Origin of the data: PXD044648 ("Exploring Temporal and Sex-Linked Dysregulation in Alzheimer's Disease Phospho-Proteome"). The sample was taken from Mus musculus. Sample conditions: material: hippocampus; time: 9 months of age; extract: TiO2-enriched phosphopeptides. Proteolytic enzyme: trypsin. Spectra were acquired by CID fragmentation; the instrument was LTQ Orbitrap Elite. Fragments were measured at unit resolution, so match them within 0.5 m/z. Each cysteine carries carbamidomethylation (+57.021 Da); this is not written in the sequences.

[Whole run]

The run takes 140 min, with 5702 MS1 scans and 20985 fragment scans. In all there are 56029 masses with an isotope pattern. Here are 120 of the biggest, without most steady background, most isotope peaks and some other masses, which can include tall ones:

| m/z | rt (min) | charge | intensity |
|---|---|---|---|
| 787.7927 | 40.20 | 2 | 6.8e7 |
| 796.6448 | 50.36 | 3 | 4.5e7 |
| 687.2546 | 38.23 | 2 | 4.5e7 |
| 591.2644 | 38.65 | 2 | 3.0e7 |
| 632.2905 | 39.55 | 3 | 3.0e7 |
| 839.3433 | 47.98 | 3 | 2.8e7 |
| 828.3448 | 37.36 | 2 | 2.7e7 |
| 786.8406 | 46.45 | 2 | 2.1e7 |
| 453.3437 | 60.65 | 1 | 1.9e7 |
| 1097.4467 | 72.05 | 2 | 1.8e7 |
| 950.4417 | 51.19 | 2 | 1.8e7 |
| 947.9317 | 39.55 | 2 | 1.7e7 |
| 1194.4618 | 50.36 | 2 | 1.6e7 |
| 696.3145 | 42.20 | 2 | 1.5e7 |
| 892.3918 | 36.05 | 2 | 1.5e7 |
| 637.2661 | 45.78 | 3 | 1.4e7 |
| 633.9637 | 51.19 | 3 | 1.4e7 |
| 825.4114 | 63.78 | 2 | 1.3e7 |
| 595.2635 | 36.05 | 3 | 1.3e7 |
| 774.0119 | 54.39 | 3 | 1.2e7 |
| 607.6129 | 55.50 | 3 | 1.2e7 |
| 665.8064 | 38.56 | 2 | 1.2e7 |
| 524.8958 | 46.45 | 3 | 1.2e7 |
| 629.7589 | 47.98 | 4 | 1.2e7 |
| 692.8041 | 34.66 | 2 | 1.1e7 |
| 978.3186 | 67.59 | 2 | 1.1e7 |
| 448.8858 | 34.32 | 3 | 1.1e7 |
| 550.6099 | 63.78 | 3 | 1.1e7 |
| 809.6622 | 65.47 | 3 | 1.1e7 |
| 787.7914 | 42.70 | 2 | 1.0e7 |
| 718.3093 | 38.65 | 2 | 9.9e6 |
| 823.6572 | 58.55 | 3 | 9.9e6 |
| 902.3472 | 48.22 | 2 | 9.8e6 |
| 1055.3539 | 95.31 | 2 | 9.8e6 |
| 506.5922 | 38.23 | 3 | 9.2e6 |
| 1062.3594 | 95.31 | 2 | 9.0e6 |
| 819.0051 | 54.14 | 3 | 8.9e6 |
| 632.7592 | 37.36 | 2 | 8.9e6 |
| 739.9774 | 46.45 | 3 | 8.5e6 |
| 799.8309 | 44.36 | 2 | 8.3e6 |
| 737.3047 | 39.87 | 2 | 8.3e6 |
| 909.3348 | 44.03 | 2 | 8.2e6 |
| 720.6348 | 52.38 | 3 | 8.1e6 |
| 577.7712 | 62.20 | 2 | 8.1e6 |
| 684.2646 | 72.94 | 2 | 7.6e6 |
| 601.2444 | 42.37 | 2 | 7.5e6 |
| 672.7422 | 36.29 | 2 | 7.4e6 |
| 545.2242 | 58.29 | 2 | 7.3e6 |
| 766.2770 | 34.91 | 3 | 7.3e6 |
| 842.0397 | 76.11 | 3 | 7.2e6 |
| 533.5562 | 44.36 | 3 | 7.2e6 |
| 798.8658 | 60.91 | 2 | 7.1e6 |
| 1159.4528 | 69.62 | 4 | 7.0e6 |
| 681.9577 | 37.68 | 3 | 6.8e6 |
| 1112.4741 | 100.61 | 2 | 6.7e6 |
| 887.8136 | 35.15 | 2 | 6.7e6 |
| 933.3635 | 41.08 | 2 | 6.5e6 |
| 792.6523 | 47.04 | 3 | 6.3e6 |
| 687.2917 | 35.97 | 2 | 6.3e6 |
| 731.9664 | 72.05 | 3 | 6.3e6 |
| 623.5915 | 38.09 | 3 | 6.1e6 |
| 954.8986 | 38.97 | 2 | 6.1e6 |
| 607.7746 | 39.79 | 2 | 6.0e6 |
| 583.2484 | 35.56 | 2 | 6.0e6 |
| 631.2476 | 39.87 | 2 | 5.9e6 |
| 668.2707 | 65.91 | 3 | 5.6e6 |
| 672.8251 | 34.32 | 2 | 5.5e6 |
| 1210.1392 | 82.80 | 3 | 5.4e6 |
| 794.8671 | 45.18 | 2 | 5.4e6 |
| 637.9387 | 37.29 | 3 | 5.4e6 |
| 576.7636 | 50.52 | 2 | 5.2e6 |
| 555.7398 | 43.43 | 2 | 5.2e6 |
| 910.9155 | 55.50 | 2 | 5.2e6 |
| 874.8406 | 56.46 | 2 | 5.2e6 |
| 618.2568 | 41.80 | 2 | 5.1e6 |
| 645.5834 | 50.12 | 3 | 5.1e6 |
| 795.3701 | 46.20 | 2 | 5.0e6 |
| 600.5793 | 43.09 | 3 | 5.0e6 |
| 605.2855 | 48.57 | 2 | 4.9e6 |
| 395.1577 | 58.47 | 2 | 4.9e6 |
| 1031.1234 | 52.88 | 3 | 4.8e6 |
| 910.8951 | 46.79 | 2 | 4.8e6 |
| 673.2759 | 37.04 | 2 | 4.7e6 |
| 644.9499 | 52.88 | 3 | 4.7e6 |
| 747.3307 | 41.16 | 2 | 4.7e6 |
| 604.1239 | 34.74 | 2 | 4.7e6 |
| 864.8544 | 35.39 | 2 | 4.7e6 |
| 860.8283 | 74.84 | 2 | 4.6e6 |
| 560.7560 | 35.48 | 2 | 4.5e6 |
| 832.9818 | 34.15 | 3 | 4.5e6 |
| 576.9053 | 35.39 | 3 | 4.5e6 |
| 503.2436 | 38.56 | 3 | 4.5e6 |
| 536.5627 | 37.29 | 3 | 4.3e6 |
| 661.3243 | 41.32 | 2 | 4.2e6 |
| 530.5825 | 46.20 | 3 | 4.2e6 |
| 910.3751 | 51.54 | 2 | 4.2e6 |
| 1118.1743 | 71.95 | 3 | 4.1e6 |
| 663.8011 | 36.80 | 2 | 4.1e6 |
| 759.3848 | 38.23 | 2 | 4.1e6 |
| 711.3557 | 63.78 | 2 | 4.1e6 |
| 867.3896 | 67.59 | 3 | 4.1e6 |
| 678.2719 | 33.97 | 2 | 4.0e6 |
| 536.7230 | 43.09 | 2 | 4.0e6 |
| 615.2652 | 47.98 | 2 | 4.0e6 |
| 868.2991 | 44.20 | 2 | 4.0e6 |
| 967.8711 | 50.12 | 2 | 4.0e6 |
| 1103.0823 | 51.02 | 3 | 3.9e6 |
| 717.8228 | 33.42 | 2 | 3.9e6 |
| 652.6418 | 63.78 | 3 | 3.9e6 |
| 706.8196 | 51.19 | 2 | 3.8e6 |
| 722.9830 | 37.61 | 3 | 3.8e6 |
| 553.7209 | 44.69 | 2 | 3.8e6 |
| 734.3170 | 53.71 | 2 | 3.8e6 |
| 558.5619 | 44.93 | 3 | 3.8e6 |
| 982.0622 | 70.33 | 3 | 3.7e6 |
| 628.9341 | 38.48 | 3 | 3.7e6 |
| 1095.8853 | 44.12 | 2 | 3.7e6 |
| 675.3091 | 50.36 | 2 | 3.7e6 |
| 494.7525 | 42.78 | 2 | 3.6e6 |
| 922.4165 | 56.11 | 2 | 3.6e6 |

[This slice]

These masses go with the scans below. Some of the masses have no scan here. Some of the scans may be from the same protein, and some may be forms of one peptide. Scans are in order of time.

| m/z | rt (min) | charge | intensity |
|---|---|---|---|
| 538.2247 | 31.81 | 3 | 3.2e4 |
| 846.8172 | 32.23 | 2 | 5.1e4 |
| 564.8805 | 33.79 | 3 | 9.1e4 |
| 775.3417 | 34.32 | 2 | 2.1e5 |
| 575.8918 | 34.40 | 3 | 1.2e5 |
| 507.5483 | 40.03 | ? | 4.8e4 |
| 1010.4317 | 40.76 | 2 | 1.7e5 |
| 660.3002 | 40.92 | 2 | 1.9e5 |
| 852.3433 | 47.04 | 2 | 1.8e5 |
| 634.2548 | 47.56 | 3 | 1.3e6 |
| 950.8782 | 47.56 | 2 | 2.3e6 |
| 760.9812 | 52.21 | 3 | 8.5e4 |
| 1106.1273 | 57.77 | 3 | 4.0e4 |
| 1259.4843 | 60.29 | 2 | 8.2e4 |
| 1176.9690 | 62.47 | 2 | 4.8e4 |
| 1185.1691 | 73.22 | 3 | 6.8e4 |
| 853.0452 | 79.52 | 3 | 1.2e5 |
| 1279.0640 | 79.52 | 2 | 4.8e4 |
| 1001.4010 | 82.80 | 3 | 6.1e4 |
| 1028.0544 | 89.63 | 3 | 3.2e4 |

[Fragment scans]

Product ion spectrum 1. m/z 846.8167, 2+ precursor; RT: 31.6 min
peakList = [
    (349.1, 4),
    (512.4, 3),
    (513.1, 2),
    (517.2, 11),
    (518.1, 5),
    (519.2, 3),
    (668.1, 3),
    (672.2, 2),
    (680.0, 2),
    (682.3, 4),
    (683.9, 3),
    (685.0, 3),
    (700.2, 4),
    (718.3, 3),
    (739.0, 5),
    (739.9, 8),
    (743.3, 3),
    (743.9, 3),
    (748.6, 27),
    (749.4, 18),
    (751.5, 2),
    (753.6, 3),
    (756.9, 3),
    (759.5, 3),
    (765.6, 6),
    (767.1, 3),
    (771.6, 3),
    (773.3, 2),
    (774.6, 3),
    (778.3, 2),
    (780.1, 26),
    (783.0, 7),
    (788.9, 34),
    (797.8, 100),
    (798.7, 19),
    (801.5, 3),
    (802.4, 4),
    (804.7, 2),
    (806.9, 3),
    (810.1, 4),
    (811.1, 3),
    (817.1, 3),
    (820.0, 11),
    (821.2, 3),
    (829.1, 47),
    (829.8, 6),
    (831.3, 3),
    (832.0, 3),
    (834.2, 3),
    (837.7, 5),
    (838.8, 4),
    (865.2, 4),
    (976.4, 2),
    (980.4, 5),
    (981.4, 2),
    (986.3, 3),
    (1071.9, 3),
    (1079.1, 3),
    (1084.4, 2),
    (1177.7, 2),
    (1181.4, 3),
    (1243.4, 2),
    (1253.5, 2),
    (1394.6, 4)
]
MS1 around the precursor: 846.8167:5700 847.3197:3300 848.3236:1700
Potential peptides:
- HDTSASTQS[+79.9663]T[+79.9663]PASSR [70%]
- HDTSASTQST[+79.9663]PASS[+79.9663]R [10%]
- something unlisted [20%]
Protein: Spectrin beta chain, non-erythrocytic 1 (Sptbn1, Q62261)
Fragment ions for the leading candidate:
m/z 349.1: y3 +SSR
m/z 517.2: y5 +PA
m/z 865.2: y7 +S[+79.9663]T[+79.9663]
m/z 1181.4: y10 +STQ
m/z 512.4: b5
m/z 700.2: b7 +ST
m/z 767.1: y7-H3PO4
m/z 682.3: b7-H2O
m/z 797.8: p-H3PO4++
m/z 518.1: y5 M+1

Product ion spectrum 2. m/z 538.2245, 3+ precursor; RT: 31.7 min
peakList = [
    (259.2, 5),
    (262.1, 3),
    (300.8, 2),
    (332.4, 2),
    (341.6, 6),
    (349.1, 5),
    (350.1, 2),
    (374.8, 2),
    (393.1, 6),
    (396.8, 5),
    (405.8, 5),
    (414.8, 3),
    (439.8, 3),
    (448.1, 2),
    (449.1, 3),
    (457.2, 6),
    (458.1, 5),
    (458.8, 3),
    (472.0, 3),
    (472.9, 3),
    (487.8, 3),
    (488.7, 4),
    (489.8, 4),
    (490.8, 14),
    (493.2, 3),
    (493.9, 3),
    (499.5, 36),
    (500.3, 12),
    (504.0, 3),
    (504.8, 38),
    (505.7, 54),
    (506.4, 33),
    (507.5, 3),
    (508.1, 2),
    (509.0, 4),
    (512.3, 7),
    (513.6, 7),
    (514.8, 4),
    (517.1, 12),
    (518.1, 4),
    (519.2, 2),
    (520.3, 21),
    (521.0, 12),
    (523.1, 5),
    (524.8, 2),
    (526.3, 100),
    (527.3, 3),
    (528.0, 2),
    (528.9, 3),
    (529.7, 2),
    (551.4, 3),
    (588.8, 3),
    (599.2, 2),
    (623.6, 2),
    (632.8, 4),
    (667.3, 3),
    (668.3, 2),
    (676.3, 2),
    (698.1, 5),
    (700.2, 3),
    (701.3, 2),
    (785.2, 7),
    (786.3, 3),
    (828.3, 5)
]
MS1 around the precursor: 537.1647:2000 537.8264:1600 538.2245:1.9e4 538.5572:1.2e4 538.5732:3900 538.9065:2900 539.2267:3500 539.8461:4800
Potential peptides:
- HDTSASTQST[+79.9663]PASSR [95%]
Protein: Spectrin beta chain, non-erythrocytic 1 (Sptbn1, Q62261)
Fragment ions:
m/z 262.1: y2 +SR
m/z 349.1: y3 +S
m/z 517.1: y5 +PA
m/z 785.2: y7 +ST[+79.9663]
m/z 512.3: b5
m/z 599.2: b6 +S
m/z 700.2: b7 +T
m/z 828.3: b8 +Q
m/z 499.5: b10-H3PO4++
m/z 505.7: p-H3PO4+++
m/z 518.1: y5 M+1
m/z 701.3: b7 M+1
m/z 786.3: y7 M+1

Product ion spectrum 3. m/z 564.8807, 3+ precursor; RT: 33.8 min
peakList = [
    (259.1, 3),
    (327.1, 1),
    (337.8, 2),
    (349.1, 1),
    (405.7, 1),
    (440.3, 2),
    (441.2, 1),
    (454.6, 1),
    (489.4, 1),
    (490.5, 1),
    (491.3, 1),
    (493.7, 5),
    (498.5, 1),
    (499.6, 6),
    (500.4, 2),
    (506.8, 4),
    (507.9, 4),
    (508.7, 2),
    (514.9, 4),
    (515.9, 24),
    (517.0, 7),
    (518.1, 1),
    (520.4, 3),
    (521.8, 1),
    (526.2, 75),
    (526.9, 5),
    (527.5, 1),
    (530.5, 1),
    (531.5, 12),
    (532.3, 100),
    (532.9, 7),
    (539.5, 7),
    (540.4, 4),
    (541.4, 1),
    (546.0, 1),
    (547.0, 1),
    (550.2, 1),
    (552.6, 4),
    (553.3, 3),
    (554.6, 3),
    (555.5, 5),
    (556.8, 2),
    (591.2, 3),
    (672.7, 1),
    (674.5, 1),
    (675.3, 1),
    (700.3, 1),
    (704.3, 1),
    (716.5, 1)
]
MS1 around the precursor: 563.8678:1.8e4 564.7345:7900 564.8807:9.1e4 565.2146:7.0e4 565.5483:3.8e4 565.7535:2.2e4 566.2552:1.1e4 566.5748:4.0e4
Potential peptides:
- HDTSAS[+79.9663]TQST[+79.9663]PASSR [40%]
- HDTSAS[+79.9663]TQS[+79.9663]TPASSR [20%]
- HDTSAST[+79.9663]QST[+79.9663]PASSR [10%]
- HDTSAST[+79.9663]QS[+79.9663]TPASSR [10%]
- something unlisted [20%]
Protein: Spectrin beta chain, non-erythrocytic 1 (Sptbn1, Q62261), if the peptide is right
Fragment ions for the leading candidate:
m/z 259.1: y5++
m/z 591.2: y10++
m/z 532.3: p-H3PO4+++

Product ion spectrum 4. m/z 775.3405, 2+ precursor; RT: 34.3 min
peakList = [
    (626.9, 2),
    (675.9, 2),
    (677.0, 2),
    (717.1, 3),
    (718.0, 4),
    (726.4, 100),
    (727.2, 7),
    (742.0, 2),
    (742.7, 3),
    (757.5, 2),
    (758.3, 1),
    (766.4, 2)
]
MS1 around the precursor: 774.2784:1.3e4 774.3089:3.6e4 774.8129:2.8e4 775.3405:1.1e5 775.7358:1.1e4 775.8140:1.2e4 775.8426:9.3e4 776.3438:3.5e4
Potential peptides:
- AQGPSGQEAES[+79.9663]PRR [50%]
- AQGPS[+79.9663]GQEAESPRR [10%]
- something unlisted [40%]
Protein: Protein bassoon (Bsn, O88737), if the peptide is right
Fragment ions for the leading candidate:
m/z 675.9: y12++
m/z 626.9: y12-H3PO4++
m/z 726.4: p-H3PO4++

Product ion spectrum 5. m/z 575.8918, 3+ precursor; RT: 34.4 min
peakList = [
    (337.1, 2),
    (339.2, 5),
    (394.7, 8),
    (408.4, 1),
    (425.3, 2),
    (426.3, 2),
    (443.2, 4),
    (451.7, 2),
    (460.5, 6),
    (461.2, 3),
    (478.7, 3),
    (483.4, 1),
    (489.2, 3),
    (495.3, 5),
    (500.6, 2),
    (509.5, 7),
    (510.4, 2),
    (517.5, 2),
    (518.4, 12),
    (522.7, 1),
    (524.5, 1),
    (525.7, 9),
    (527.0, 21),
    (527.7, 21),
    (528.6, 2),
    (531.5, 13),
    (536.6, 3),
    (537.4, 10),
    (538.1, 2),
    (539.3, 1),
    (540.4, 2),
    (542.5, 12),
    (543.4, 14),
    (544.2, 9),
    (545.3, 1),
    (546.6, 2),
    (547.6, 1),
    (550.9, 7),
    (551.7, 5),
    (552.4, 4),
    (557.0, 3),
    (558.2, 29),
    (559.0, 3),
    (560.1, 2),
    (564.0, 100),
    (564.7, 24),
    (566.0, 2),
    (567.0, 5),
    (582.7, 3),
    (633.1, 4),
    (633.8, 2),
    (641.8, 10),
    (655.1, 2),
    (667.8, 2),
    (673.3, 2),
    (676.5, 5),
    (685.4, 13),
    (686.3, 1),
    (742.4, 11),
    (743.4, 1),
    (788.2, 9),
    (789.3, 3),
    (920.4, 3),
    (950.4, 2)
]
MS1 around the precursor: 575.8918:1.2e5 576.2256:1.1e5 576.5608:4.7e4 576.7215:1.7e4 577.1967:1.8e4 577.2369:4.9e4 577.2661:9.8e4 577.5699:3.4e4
Potential peptides:
- ELNSNHDGADETS[+79.9663]EK [80%]
- ELNSNHDGADET[+79.9663]SEK [20%]
Protein: Isoform 2 of Protein SET (Set, Q9EQU5-2)
Fragment ions for the leading candidate:
m/z 443.2: y3 +S[+79.9663]EK
m/z 337.1: y5++ +ET
m/z 788.2: y6 +D
m/z 641.8: y11++
m/z 685.4: y12++ +S
m/z 742.4: y13++ +N
m/z 558.2: b5
m/z 527.7: b10++
m/z 655.1: y5-H2O
m/z 920.4: b9-H2O
m/z 518.4: b10-H2O++
m/z 543.4: p-H3PO4+++
m/z 559.0: b5 M+1
m/z 789.3: y6 M+1

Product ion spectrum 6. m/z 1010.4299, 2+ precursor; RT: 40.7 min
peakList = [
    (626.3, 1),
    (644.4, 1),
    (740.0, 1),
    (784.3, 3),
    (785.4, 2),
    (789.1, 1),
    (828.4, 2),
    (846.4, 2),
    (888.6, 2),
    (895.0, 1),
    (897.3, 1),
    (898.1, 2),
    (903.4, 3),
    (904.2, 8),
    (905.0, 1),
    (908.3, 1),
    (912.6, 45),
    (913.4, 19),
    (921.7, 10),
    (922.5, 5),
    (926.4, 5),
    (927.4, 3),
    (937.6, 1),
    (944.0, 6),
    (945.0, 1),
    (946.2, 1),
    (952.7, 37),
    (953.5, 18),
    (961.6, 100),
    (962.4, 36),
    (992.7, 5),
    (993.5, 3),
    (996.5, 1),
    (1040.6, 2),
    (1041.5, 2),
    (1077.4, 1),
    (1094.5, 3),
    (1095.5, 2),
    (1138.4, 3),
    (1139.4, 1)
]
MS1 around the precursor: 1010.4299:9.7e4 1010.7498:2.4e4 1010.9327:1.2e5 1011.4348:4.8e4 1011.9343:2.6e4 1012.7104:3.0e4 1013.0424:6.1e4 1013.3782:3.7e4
Potential peptides:
- NSLETVGT[+79.9663]PDS[+79.9663]GRGRGEK [65%]
- NSLET[+79.9663]VGTPDS[+79.9663]GRGRGEK [15%]
- NS[+79.9663]LETVGTPDS[+79.9663]GRGRGEK [10%]
Protein: Synaptotagmin-7 (Syt7, Q9R0N7)
Fragment ions for the leading candidate:
m/z 926.4: y8
m/z 1041.5: y9 +D
m/z 1138.4: y10 +P
m/z 1094.5: b10
m/z 828.4: y8-H3PO4
m/z 784.3: b8-H3PO4
m/z 996.5: b10-H3PO4
m/z 961.6: p-H3PO4++
m/z 785.4: b8-H3PO4 M+1
m/z 927.4: y8 M+1
m/z 1095.5: b10 M+1
m/z 1139.4: y10 M+1

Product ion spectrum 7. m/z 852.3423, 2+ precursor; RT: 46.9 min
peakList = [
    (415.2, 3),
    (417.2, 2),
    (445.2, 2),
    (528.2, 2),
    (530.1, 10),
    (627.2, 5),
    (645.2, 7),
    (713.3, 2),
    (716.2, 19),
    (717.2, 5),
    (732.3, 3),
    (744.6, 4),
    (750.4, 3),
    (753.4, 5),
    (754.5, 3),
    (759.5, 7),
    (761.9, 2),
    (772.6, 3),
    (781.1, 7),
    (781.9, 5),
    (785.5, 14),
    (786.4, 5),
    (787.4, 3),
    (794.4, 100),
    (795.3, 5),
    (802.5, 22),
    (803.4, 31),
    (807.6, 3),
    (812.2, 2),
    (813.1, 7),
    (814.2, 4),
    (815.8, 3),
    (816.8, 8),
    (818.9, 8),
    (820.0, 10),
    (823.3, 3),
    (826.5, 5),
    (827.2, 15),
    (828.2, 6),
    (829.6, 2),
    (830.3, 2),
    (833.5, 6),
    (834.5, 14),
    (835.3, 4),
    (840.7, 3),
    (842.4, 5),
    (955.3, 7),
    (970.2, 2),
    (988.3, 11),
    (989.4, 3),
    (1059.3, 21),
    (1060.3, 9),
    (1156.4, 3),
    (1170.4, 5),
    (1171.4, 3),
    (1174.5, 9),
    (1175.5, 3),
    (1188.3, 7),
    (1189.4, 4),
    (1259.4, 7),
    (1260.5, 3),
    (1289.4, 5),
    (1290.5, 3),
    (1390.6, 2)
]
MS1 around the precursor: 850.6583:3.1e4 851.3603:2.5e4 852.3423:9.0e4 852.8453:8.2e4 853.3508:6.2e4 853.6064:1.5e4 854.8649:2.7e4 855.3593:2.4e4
Potential peptides:
- VSEEAESQQWDTS[+79.9663]K [90%]
- VSEEAESQQWDT[+79.9663]SK [10%]
Protein: Spectrin beta chain, non-erythrocytic 1 (Sptbn1, Q62261)
Fragment ions for the leading candidate:
m/z 415.2: y3 +TS[+79.9663]K
m/z 530.1: y4 +D
m/z 716.2: y5 +W
m/z 1059.3: y8 +SQQ
m/z 1188.3: y9 +E
m/z 1259.4: y10 +A
m/z 445.2: b4
m/z 645.2: b6 +AE
m/z 732.3: b7 +S
m/z 988.3: b9 +QQ
m/z 1174.5: b10 +W
m/z 1289.4: b11 +D
m/z 1390.6: b12 +T
m/z 827.2: y6-NH3
m/z 955.3: y7-NH3
m/z 1170.4: y9-H2O
m/z 627.2: b6-H2O
m/z 1156.4: b10-H2O
m/z 417.2: a4
m/z 803.4: p-H3PO4++
m/z 717.2: y5 M+1
m/z 828.2: y6-NH3 M+1
m/z 989.4: b9 M+1
m/z 1060.3: y8 M+1
m/z 1171.4: y9-H2O M+1
m/z 1175.5: b10 M+1
m/z 1189.4: y9 M+1
m/z 1260.5: y10 M+1

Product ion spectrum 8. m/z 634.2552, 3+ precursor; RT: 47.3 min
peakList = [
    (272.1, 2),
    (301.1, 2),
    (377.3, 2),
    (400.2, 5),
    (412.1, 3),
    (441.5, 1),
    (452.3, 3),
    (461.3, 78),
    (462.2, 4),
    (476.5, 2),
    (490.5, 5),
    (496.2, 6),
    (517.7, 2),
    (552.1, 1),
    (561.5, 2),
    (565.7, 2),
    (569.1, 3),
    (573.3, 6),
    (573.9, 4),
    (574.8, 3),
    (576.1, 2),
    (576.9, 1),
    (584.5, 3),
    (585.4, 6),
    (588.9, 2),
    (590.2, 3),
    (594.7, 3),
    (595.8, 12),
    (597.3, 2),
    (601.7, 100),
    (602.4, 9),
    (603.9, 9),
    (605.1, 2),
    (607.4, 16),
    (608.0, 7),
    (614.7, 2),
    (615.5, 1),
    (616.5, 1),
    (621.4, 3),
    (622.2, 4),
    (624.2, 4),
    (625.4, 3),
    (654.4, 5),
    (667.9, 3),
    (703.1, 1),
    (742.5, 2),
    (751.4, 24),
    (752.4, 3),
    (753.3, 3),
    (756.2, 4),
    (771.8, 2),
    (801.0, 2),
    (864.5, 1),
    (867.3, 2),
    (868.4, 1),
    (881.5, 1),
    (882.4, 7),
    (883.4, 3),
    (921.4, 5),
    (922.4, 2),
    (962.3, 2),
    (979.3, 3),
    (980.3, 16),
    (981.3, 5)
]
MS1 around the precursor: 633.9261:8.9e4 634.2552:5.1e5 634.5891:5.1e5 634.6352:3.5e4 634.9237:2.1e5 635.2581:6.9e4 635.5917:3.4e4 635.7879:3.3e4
Potential peptides:
- GDQVS[+79.9663]QN[+0.9840]GLPAEQGS[+79.9663]PR [90%]
Protein: Spectrin beta chain, non-erythrocytic 1 (Sptbn1, Q62261)
Fragment ions:
m/z 496.2: y4
m/z 624.2: y5 +Q
m/z 753.3: y6 +E
m/z 921.4: y8 +PA
m/z 461.3: y8++
m/z 517.7: y9++ +L
m/z 603.9: y11++ +N[+0.9840]G
m/z 667.9: y12++ +Q
m/z 751.4: y13++ +S[+79.9663]
m/z 400.2: b4
m/z 980.3: b9
m/z 597.3: b6-H3PO4
m/z 882.4: b9-H3PO4
m/z 654.4: b13-H3PO4++
m/z 601.7: p-H3PO4+++
m/z 883.4: b9-H3PO4 M+1
m/z 981.3: b9 M+1

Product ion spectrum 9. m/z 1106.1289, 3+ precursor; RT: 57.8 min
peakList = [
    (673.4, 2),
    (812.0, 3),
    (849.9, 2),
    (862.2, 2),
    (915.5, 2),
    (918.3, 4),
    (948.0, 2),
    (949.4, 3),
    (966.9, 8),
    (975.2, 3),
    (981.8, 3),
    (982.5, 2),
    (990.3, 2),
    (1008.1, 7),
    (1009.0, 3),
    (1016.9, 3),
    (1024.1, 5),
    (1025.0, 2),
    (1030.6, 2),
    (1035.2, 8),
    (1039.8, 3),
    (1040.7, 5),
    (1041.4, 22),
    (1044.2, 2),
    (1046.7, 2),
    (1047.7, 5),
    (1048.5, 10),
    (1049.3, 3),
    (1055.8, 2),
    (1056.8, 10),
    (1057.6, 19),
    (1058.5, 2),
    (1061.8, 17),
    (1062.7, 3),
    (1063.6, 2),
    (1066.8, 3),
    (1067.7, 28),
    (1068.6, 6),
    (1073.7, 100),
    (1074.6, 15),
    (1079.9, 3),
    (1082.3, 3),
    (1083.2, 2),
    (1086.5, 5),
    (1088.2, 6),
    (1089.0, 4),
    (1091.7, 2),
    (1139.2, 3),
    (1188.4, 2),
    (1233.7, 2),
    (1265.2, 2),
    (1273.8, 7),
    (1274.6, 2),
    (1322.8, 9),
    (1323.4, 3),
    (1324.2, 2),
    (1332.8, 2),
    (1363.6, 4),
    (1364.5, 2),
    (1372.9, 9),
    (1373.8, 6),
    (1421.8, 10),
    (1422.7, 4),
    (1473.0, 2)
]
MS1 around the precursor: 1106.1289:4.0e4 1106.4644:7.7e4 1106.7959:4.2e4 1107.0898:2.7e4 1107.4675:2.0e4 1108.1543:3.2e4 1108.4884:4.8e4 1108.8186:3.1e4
Potential peptides:
- GDGGSTPTPGDSLQNPDTAS[+79.9663]EALSEPES[+79.9663]QRR [20%]
- GDGGSTPTPGDSLQNPDTASEALS[+79.9663]EPES[+79.9663]QRR [20%]
- GDGGSTPTPGDSLQNPDTAS[+79.9663]EALS[+79.9663]EPESQRR [15%]
- GDGGSTPTPGDSLQNPDT[+79.9663]ASEALSEPES[+79.9663]QRR [15%]
- something unlisted [30%]
Protein: Mitoguardin 2 (Miga2, Q8BK03), if the peptide is right
Fragment ions for the leading candidate:
m/z 966.9: y16++
m/z 1088.2: y18++ +QN
m/z 1322.8: y23++
m/z 1421.8: y25++ +PT
m/z 1363.6: y11-H2O
m/z 812.0: y14-H3PO4++
m/z 1139.2: y20-H3PO4++
m/z 1372.9: y25-H3PO4++ or y24++
m/z 1073.7: p-H3PO4+++
m/z 1364.5: y11-H2O M+1

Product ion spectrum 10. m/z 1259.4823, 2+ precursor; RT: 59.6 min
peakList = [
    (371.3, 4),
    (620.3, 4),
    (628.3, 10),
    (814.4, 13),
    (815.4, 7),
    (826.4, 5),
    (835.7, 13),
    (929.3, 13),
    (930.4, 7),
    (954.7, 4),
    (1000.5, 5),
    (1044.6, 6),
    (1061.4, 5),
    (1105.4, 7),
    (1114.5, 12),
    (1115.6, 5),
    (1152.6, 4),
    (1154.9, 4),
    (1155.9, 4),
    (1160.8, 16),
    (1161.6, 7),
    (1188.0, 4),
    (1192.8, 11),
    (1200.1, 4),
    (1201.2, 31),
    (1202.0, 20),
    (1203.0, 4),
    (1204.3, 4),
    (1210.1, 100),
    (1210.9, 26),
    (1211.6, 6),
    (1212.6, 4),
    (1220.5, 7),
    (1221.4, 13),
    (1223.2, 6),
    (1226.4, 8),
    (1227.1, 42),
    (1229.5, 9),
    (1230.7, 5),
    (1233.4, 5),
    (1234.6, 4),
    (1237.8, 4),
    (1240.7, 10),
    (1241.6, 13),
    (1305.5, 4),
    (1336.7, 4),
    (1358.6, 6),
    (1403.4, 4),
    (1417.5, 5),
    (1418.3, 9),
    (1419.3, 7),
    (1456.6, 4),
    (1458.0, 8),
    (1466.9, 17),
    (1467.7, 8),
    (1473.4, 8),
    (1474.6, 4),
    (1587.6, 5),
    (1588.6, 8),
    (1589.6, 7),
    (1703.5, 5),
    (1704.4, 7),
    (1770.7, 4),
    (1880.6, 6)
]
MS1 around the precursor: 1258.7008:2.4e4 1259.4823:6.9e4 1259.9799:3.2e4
Potential peptides:
- SADCSVQT[+79.9663]DDEDNADWEQPVR at M+1 [55%]
- SADCS[+79.9663]VQTDDEDNADWEQPVR at M+1 [20%]
- S[+79.9663]ADCSVQTDDEDNADWEQPVR at M+1 [20%]
Protein: Protein bassoon (Bsn, O88737)
Fragment ions for the leading candidate:
m/z 371.3: y3 +PVR
m/z 628.3: y5 +EQ
m/z 814.4: y6 +W
m/z 1000.5: y8 +AD
m/z 1114.5: y9 +N
m/z 1229.5: y10 +D
m/z 1358.6: y11 +E
m/z 1473.4: y12 +D
m/z 620.3: b6
m/z 1403.4: b12
m/z 1703.5: b15 +NAD
m/z 1211.6: y10-H2O
m/z 1456.6: y12-NH3
m/z 1880.6: y15-NH3
m/z 1061.4: b10-H3PO4
m/z 1305.5: b12-H3PO4
m/z 929.3: y7 or b8
m/z 1210.1: p-H3PO4++
m/z 815.4: y6 M+1
m/z 1115.6: y9 M+1
m/z 1212.6: y10-H2O M+1
m/z 1230.7: y10 M+1
m/z 1474.6: y12 M+1
m/z 1704.4: b15 M+1

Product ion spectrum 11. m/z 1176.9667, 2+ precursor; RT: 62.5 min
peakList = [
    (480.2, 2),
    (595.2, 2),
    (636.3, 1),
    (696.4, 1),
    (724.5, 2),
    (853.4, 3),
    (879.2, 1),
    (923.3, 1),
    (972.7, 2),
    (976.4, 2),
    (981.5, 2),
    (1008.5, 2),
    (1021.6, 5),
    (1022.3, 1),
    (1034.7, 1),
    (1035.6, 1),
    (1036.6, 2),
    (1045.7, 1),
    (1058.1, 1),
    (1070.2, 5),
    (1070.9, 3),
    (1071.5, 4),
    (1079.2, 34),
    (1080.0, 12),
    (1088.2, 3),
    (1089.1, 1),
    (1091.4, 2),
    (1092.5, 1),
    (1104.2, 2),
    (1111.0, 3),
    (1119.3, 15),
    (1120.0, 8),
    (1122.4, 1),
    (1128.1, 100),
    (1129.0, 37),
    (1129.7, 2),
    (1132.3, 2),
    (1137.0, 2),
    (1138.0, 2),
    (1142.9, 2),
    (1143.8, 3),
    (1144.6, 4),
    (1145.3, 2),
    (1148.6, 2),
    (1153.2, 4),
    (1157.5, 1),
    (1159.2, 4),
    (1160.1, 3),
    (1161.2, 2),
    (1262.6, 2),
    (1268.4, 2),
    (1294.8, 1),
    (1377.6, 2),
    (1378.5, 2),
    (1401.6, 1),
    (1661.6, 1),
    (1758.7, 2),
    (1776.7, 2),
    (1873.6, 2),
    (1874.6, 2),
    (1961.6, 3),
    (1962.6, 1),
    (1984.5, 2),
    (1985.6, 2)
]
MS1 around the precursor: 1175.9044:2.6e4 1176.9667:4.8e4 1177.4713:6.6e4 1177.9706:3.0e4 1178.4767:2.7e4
Potential peptides:
- RNVPQEES[+79.9663]LEDS[+79.9663]DVDADFK [98%]
Protein: Importin subunit alpha-4 (Kpna3, O35344)
Fragment ions:
m/z 480.2: y4
m/z 976.4: y8
m/z 1091.4: y9 +D
m/z 853.4: b7
m/z 1873.6: b15
m/z 1122.4: y10-H3PO4
m/z 1035.6: b9-H3PO4
m/z 1961.6: b17-H3PO4
m/z 1128.1: p-H3PO4++
m/z 1092.5: y9 M+1
m/z 1874.6: b15 M+1
m/z 1962.6: b17-H3PO4 M+1

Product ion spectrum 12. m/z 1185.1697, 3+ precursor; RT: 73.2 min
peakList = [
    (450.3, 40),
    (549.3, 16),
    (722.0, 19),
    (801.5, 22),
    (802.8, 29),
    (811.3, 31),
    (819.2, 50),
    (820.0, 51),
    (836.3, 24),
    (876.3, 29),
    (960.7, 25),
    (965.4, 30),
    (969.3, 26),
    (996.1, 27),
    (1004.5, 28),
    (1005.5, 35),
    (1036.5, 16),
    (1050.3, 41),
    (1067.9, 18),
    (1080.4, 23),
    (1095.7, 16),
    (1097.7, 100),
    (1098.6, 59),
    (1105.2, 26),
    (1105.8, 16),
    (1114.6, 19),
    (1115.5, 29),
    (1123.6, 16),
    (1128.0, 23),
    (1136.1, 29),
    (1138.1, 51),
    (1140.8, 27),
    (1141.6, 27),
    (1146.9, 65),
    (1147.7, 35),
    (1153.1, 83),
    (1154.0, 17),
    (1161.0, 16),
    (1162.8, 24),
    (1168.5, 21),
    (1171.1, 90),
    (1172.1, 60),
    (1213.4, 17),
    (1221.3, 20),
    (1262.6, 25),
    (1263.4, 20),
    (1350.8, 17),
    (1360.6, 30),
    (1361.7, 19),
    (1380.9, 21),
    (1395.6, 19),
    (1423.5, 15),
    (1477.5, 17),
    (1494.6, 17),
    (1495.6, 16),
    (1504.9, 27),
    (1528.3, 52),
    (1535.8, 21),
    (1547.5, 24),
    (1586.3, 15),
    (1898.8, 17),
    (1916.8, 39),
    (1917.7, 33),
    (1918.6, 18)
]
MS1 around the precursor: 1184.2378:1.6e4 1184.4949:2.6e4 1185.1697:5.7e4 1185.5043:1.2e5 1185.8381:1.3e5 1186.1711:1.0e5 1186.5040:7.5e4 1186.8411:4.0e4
Potential peptides:
- LSQTAS[+79.9663]EDSDVFGEADAIQNNGTSAEDTAVTDSK [30%]
- LS[+79.9663]QTASEDSDVFGEADAIQNNGTSAEDTAVTDSK [25%]
- LSQTASEDS[+79.9663]DVFGEADAIQNNGTSAEDTAVTDSK [20%]
- LSQT[+79.9663]ASEDSDVFGEADAIQNNGTSAEDTAVTDSK [15%]
Protein: Myelin basic protein (Mbp, P04370)
Fragment ions for the leading candidate:
m/z 450.3: y4
m/z 549.3: y5 +V
m/z 836.3: y8 +DTA
m/z 965.4: y9 +E
m/z 1036.5: y10 +A
m/z 1123.6: y11 +S
m/z 1395.6: y14 +NGT
m/z 876.3: y17++ +IQN
m/z 969.3: y19++ +DA
m/z 1004.5: y20++ +A
m/z 1097.7: y22++ +GE
m/z 1171.1: y23++ +F
m/z 1114.6: b10
m/z 1213.4: b11 +V
m/z 1360.6: b12 +F
m/z 1916.8: b18
m/z 1080.4: b20++ +QN
m/z 1115.5: b11-H3PO4
m/z 1262.6: b12-H3PO4
m/z 1898.8: b18-H2O
m/z 1128.0: b21-H2O++
m/z 1350.8: b26-H2O++
m/z 1263.4: b12-H3PO4 M+1
m/z 1361.7: b12 M+1
m/z 1917.7: b18 M+1

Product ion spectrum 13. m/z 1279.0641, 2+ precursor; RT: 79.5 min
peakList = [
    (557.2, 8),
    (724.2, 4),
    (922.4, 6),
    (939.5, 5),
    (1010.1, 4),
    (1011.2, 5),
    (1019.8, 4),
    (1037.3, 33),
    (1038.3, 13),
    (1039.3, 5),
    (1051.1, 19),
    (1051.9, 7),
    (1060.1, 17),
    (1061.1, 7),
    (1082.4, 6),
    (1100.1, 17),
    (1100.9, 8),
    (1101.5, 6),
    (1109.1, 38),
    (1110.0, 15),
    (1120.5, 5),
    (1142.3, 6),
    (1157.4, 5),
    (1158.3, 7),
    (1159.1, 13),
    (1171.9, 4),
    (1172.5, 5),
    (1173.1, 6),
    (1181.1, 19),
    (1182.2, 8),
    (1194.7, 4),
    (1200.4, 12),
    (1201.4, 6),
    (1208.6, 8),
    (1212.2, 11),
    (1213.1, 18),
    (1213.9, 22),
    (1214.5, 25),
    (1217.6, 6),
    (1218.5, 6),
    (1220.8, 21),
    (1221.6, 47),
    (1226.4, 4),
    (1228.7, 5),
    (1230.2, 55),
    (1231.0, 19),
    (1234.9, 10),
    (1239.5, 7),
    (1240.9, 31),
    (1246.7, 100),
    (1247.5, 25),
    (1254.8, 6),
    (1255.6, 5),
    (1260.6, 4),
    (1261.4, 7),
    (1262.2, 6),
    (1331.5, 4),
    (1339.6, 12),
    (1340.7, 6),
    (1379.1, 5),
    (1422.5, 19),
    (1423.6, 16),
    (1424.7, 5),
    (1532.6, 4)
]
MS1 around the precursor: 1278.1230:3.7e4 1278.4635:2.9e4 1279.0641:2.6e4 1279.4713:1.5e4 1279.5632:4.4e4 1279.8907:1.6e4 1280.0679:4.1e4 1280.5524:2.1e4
Potential peptides:
- LQVPTPEEMSNLT[+79.9663]PESS[+79.9663]PELAK [85%]
- LQVPTPEEMSNLT[+79.9663]PES[+79.9663]SPELAK [10%]
Protein: BR serine/threonine kinase 2 (Brsk2, G3UWV4)
Fragment ions for the leading candidate:
m/z 557.2: y5
m/z 724.2: y6 +S[+79.9663]
m/z 1037.3: y9 +PES
m/z 1331.5: y11 +LT[+79.9663]
m/z 1532.6: y13 +SN
m/z 1010.1: y17++
m/z 1109.1: y19++ +PT
m/z 1226.4: b11
m/z 1339.6: b12 +L
m/z 922.4: y8-H2O
m/z 939.5: y9-H3PO4
m/z 1120.5: y10-H3PO4
m/z 1200.4: y10-H2O
m/z 1060.1: y19-H3PO4++
m/z 1100.1: y19-H2O++
m/z 1208.6: b11-H2O
m/z 1230.2: p-H3PO4++
m/z 1038.3: y9 M+1
m/z 1340.7: b12 M+1

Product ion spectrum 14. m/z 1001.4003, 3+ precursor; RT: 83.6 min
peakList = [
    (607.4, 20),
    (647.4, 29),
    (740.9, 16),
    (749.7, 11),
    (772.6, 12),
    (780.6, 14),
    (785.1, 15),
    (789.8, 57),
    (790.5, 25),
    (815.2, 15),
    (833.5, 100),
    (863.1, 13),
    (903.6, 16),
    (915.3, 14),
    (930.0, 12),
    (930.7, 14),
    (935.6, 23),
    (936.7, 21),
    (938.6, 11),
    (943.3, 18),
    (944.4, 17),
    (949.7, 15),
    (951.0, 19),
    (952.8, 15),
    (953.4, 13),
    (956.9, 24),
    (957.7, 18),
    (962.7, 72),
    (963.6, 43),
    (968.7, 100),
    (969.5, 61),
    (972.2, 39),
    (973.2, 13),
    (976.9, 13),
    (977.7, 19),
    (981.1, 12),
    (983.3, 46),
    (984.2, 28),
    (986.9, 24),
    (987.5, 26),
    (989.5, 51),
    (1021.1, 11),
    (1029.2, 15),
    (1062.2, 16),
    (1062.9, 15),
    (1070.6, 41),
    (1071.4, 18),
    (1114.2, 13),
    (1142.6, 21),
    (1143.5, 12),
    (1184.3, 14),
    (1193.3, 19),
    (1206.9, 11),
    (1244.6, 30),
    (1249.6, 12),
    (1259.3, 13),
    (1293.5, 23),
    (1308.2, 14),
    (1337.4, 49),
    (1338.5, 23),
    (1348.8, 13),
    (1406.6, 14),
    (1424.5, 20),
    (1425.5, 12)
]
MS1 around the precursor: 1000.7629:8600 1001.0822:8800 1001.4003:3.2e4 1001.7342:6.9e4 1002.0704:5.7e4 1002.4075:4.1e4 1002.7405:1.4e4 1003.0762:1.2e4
Potential peptides:
- GYSYFTGSS[+79.9663]PPLSPSTPSES[+79.9663]PTFS[+79.9663]PGK [45%]
- GYSYFTGSS[+79.9663]PPLSPST[+79.9663]PSES[+79.9663]PTFSPGK [15%]
- GYSYFTGSS[+79.9663]PPLSPSTPSES[+79.9663]PT[+79.9663]FSPGK [5%]
- GYSYFTGSS[+79.9663]PPLSPSTPS[+79.9663]ES[+79.9663]PTFSPGK [5%]
- something unlisted [30%]
Protein: Protein bassoon (Bsn, O88737), if the peptide is right
Fragment ions for the leading candidate:
m/z 1293.5: y11
m/z 789.8: y14++ +PST
m/z 833.5: y15++ +S
m/z 986.9: y18++ +PPL
m/z 1070.6: y19++ +S[+79.9663]
m/z 1114.2: y20++ +S
m/z 1142.6: y21++ +G
m/z 863.1: b8
m/z 1337.4: b12
m/z 1424.5: b13 +S
m/z 962.7: b19-H3PO4++
m/z 740.9: y14-H3PO4++ or y13++
m/z 938.6: y17++ or b18-H2O++
m/z 968.7: p-H3PO4+++
m/z 1338.5: b12 M+1
m/z 1425.5: b13 M+1

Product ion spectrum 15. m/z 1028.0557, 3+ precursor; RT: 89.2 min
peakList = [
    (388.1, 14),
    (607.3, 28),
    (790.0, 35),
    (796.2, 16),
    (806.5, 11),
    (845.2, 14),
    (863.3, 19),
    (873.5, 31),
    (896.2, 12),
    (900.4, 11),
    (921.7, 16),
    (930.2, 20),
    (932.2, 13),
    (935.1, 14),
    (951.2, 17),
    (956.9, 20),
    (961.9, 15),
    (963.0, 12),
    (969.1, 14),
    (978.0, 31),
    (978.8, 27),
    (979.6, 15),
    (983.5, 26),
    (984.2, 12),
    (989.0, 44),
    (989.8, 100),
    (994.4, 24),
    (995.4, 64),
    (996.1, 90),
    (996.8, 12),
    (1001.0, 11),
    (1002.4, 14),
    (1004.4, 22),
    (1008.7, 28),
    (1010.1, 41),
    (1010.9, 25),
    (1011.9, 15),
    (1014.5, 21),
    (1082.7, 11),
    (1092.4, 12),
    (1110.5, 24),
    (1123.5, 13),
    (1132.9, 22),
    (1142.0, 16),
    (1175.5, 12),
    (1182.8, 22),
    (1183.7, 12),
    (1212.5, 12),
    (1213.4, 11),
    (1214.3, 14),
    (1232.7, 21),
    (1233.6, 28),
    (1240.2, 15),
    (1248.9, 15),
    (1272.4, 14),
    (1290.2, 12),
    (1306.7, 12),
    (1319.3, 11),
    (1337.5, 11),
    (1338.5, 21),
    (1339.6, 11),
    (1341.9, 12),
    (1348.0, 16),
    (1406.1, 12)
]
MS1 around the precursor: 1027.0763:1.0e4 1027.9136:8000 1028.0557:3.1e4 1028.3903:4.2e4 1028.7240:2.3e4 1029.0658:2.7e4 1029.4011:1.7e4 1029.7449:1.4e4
Potential peptides:
- GYSYFTGSS[+79.9663]PPLS[+79.9663]PS[+79.9663]TPSES[+79.9663]PTFSPGK [45%]
- GYSYFTGSS[+79.9663]PPLS[+79.9663]PST[+79.9663]PSES[+79.9663]PTFSPGK [35%]
- something unlisted [20%]
Protein: Protein bassoon (Bsn, O88737), if the peptide is right
Fragment ions for the leading candidate:
m/z 388.1: y4
m/z 900.4: y8
m/z 607.3: y11++ +PSE
m/z 790.0: y14++ +PS[+79.9663]T
m/z 873.5: y15++ +S[+79.9663]
m/z 930.2: y16++ +L
m/z 1110.5: y19++ +S[+79.9663]PP
m/z 1182.8: y21++ +GS
m/z 1306.7: y23++ +FT
m/z 863.3: b8
m/z 1337.5: b12
m/z 984.2: b17++
m/z 1348.0: b23++
m/z 978.0: y18-H3PO4++ or y17++
m/z 995.4: p-H3PO4+++

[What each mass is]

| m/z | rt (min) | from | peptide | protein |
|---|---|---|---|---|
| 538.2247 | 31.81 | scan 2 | HDTSASTQST[+79.9663]PASSR | Sptbn1 |
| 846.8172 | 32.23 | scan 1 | HDTSASTQS[+79.9663]T[+79.9663]PASSR (site uncertain) | Sptbn1 |
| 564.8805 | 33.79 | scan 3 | HDTSAS[+79.9663]TQST[+79.9663]PASSR (only a guess) | Sptbn1, if the peptide is right |
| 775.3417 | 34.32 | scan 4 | AQGPSGQEAES[+79.9663]PRR (only a guess) | Bsn, if the peptide is right |
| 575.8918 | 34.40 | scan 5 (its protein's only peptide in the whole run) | ELNSNHDGADETS[+79.9663]EK (site uncertain) | Set (rests on one peptide) |
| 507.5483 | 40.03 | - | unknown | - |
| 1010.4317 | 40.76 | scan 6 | NSLETVGT[+79.9663]PDS[+79.9663]GRGRGEK (site uncertain) | Syt7 |
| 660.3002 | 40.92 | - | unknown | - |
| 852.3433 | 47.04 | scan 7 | VSEEAESQQWDTS[+79.9663]K (site uncertain) | Sptbn1 |
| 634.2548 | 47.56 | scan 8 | GDQVS[+79.9663]QN[+0.9840]GLPAEQGS[+79.9663]PR | Sptbn1 |
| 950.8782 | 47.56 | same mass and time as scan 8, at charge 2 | GDQVS[+79.9663]QN[+0.9840]GLPAEQGS[+79.9663]PR | Sptbn1 |
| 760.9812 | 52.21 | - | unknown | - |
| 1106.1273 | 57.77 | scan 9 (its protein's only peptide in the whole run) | GDGGSTPTPGDSLQNPDTAS[+79.9663]EALSEPES[+79.9663]QRR (only a guess) | Miga2, if the peptide is right (rests on one peptide) |
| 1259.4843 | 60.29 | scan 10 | SADCSVQT[+79.9663]DDEDNADWEQPVR at M+1 (site uncertain) | Bsn |
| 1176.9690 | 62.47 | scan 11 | RNVPQEES[+79.9663]LEDS[+79.9663]DVDADFK | Kpna3 |
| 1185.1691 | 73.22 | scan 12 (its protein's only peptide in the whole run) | LSQTAS[+79.9663]EDSDVFGEADAIQNNGTSAEDTAVTDSK (site uncertain) | Mbp (rests on one peptide) |
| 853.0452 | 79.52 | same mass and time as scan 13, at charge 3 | LQVPTPEEMSNLT[+79.9663]PESS[+79.9663]PELAK (site uncertain) | Brsk2 |
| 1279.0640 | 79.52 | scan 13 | LQVPTPEEMSNLT[+79.9663]PESS[+79.9663]PELAK (site uncertain) | Brsk2 |
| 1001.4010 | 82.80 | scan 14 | GYSYFTGSS[+79.9663]PPLSPSTPSES[+79.9663]PTFS[+79.9663]PGK (only a guess) | Bsn, if the peptide is right |
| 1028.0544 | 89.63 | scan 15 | GYSYFTGSS[+79.9663]PPLS[+79.9663]PS[+79.9663]TPSES[+79.9663]PTFSPGK (only a guess) | Bsn, if the peptide is right |

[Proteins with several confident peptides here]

- Scans 1, 2, 7 and 8: 3 peptides of Spectrin beta chain, non-erythrocytic 1 (Sptbn1, Q62261). These scans cover residues 2109-2139 and 2310-2324 of its 2363 residues. Scan 3 may belong here too.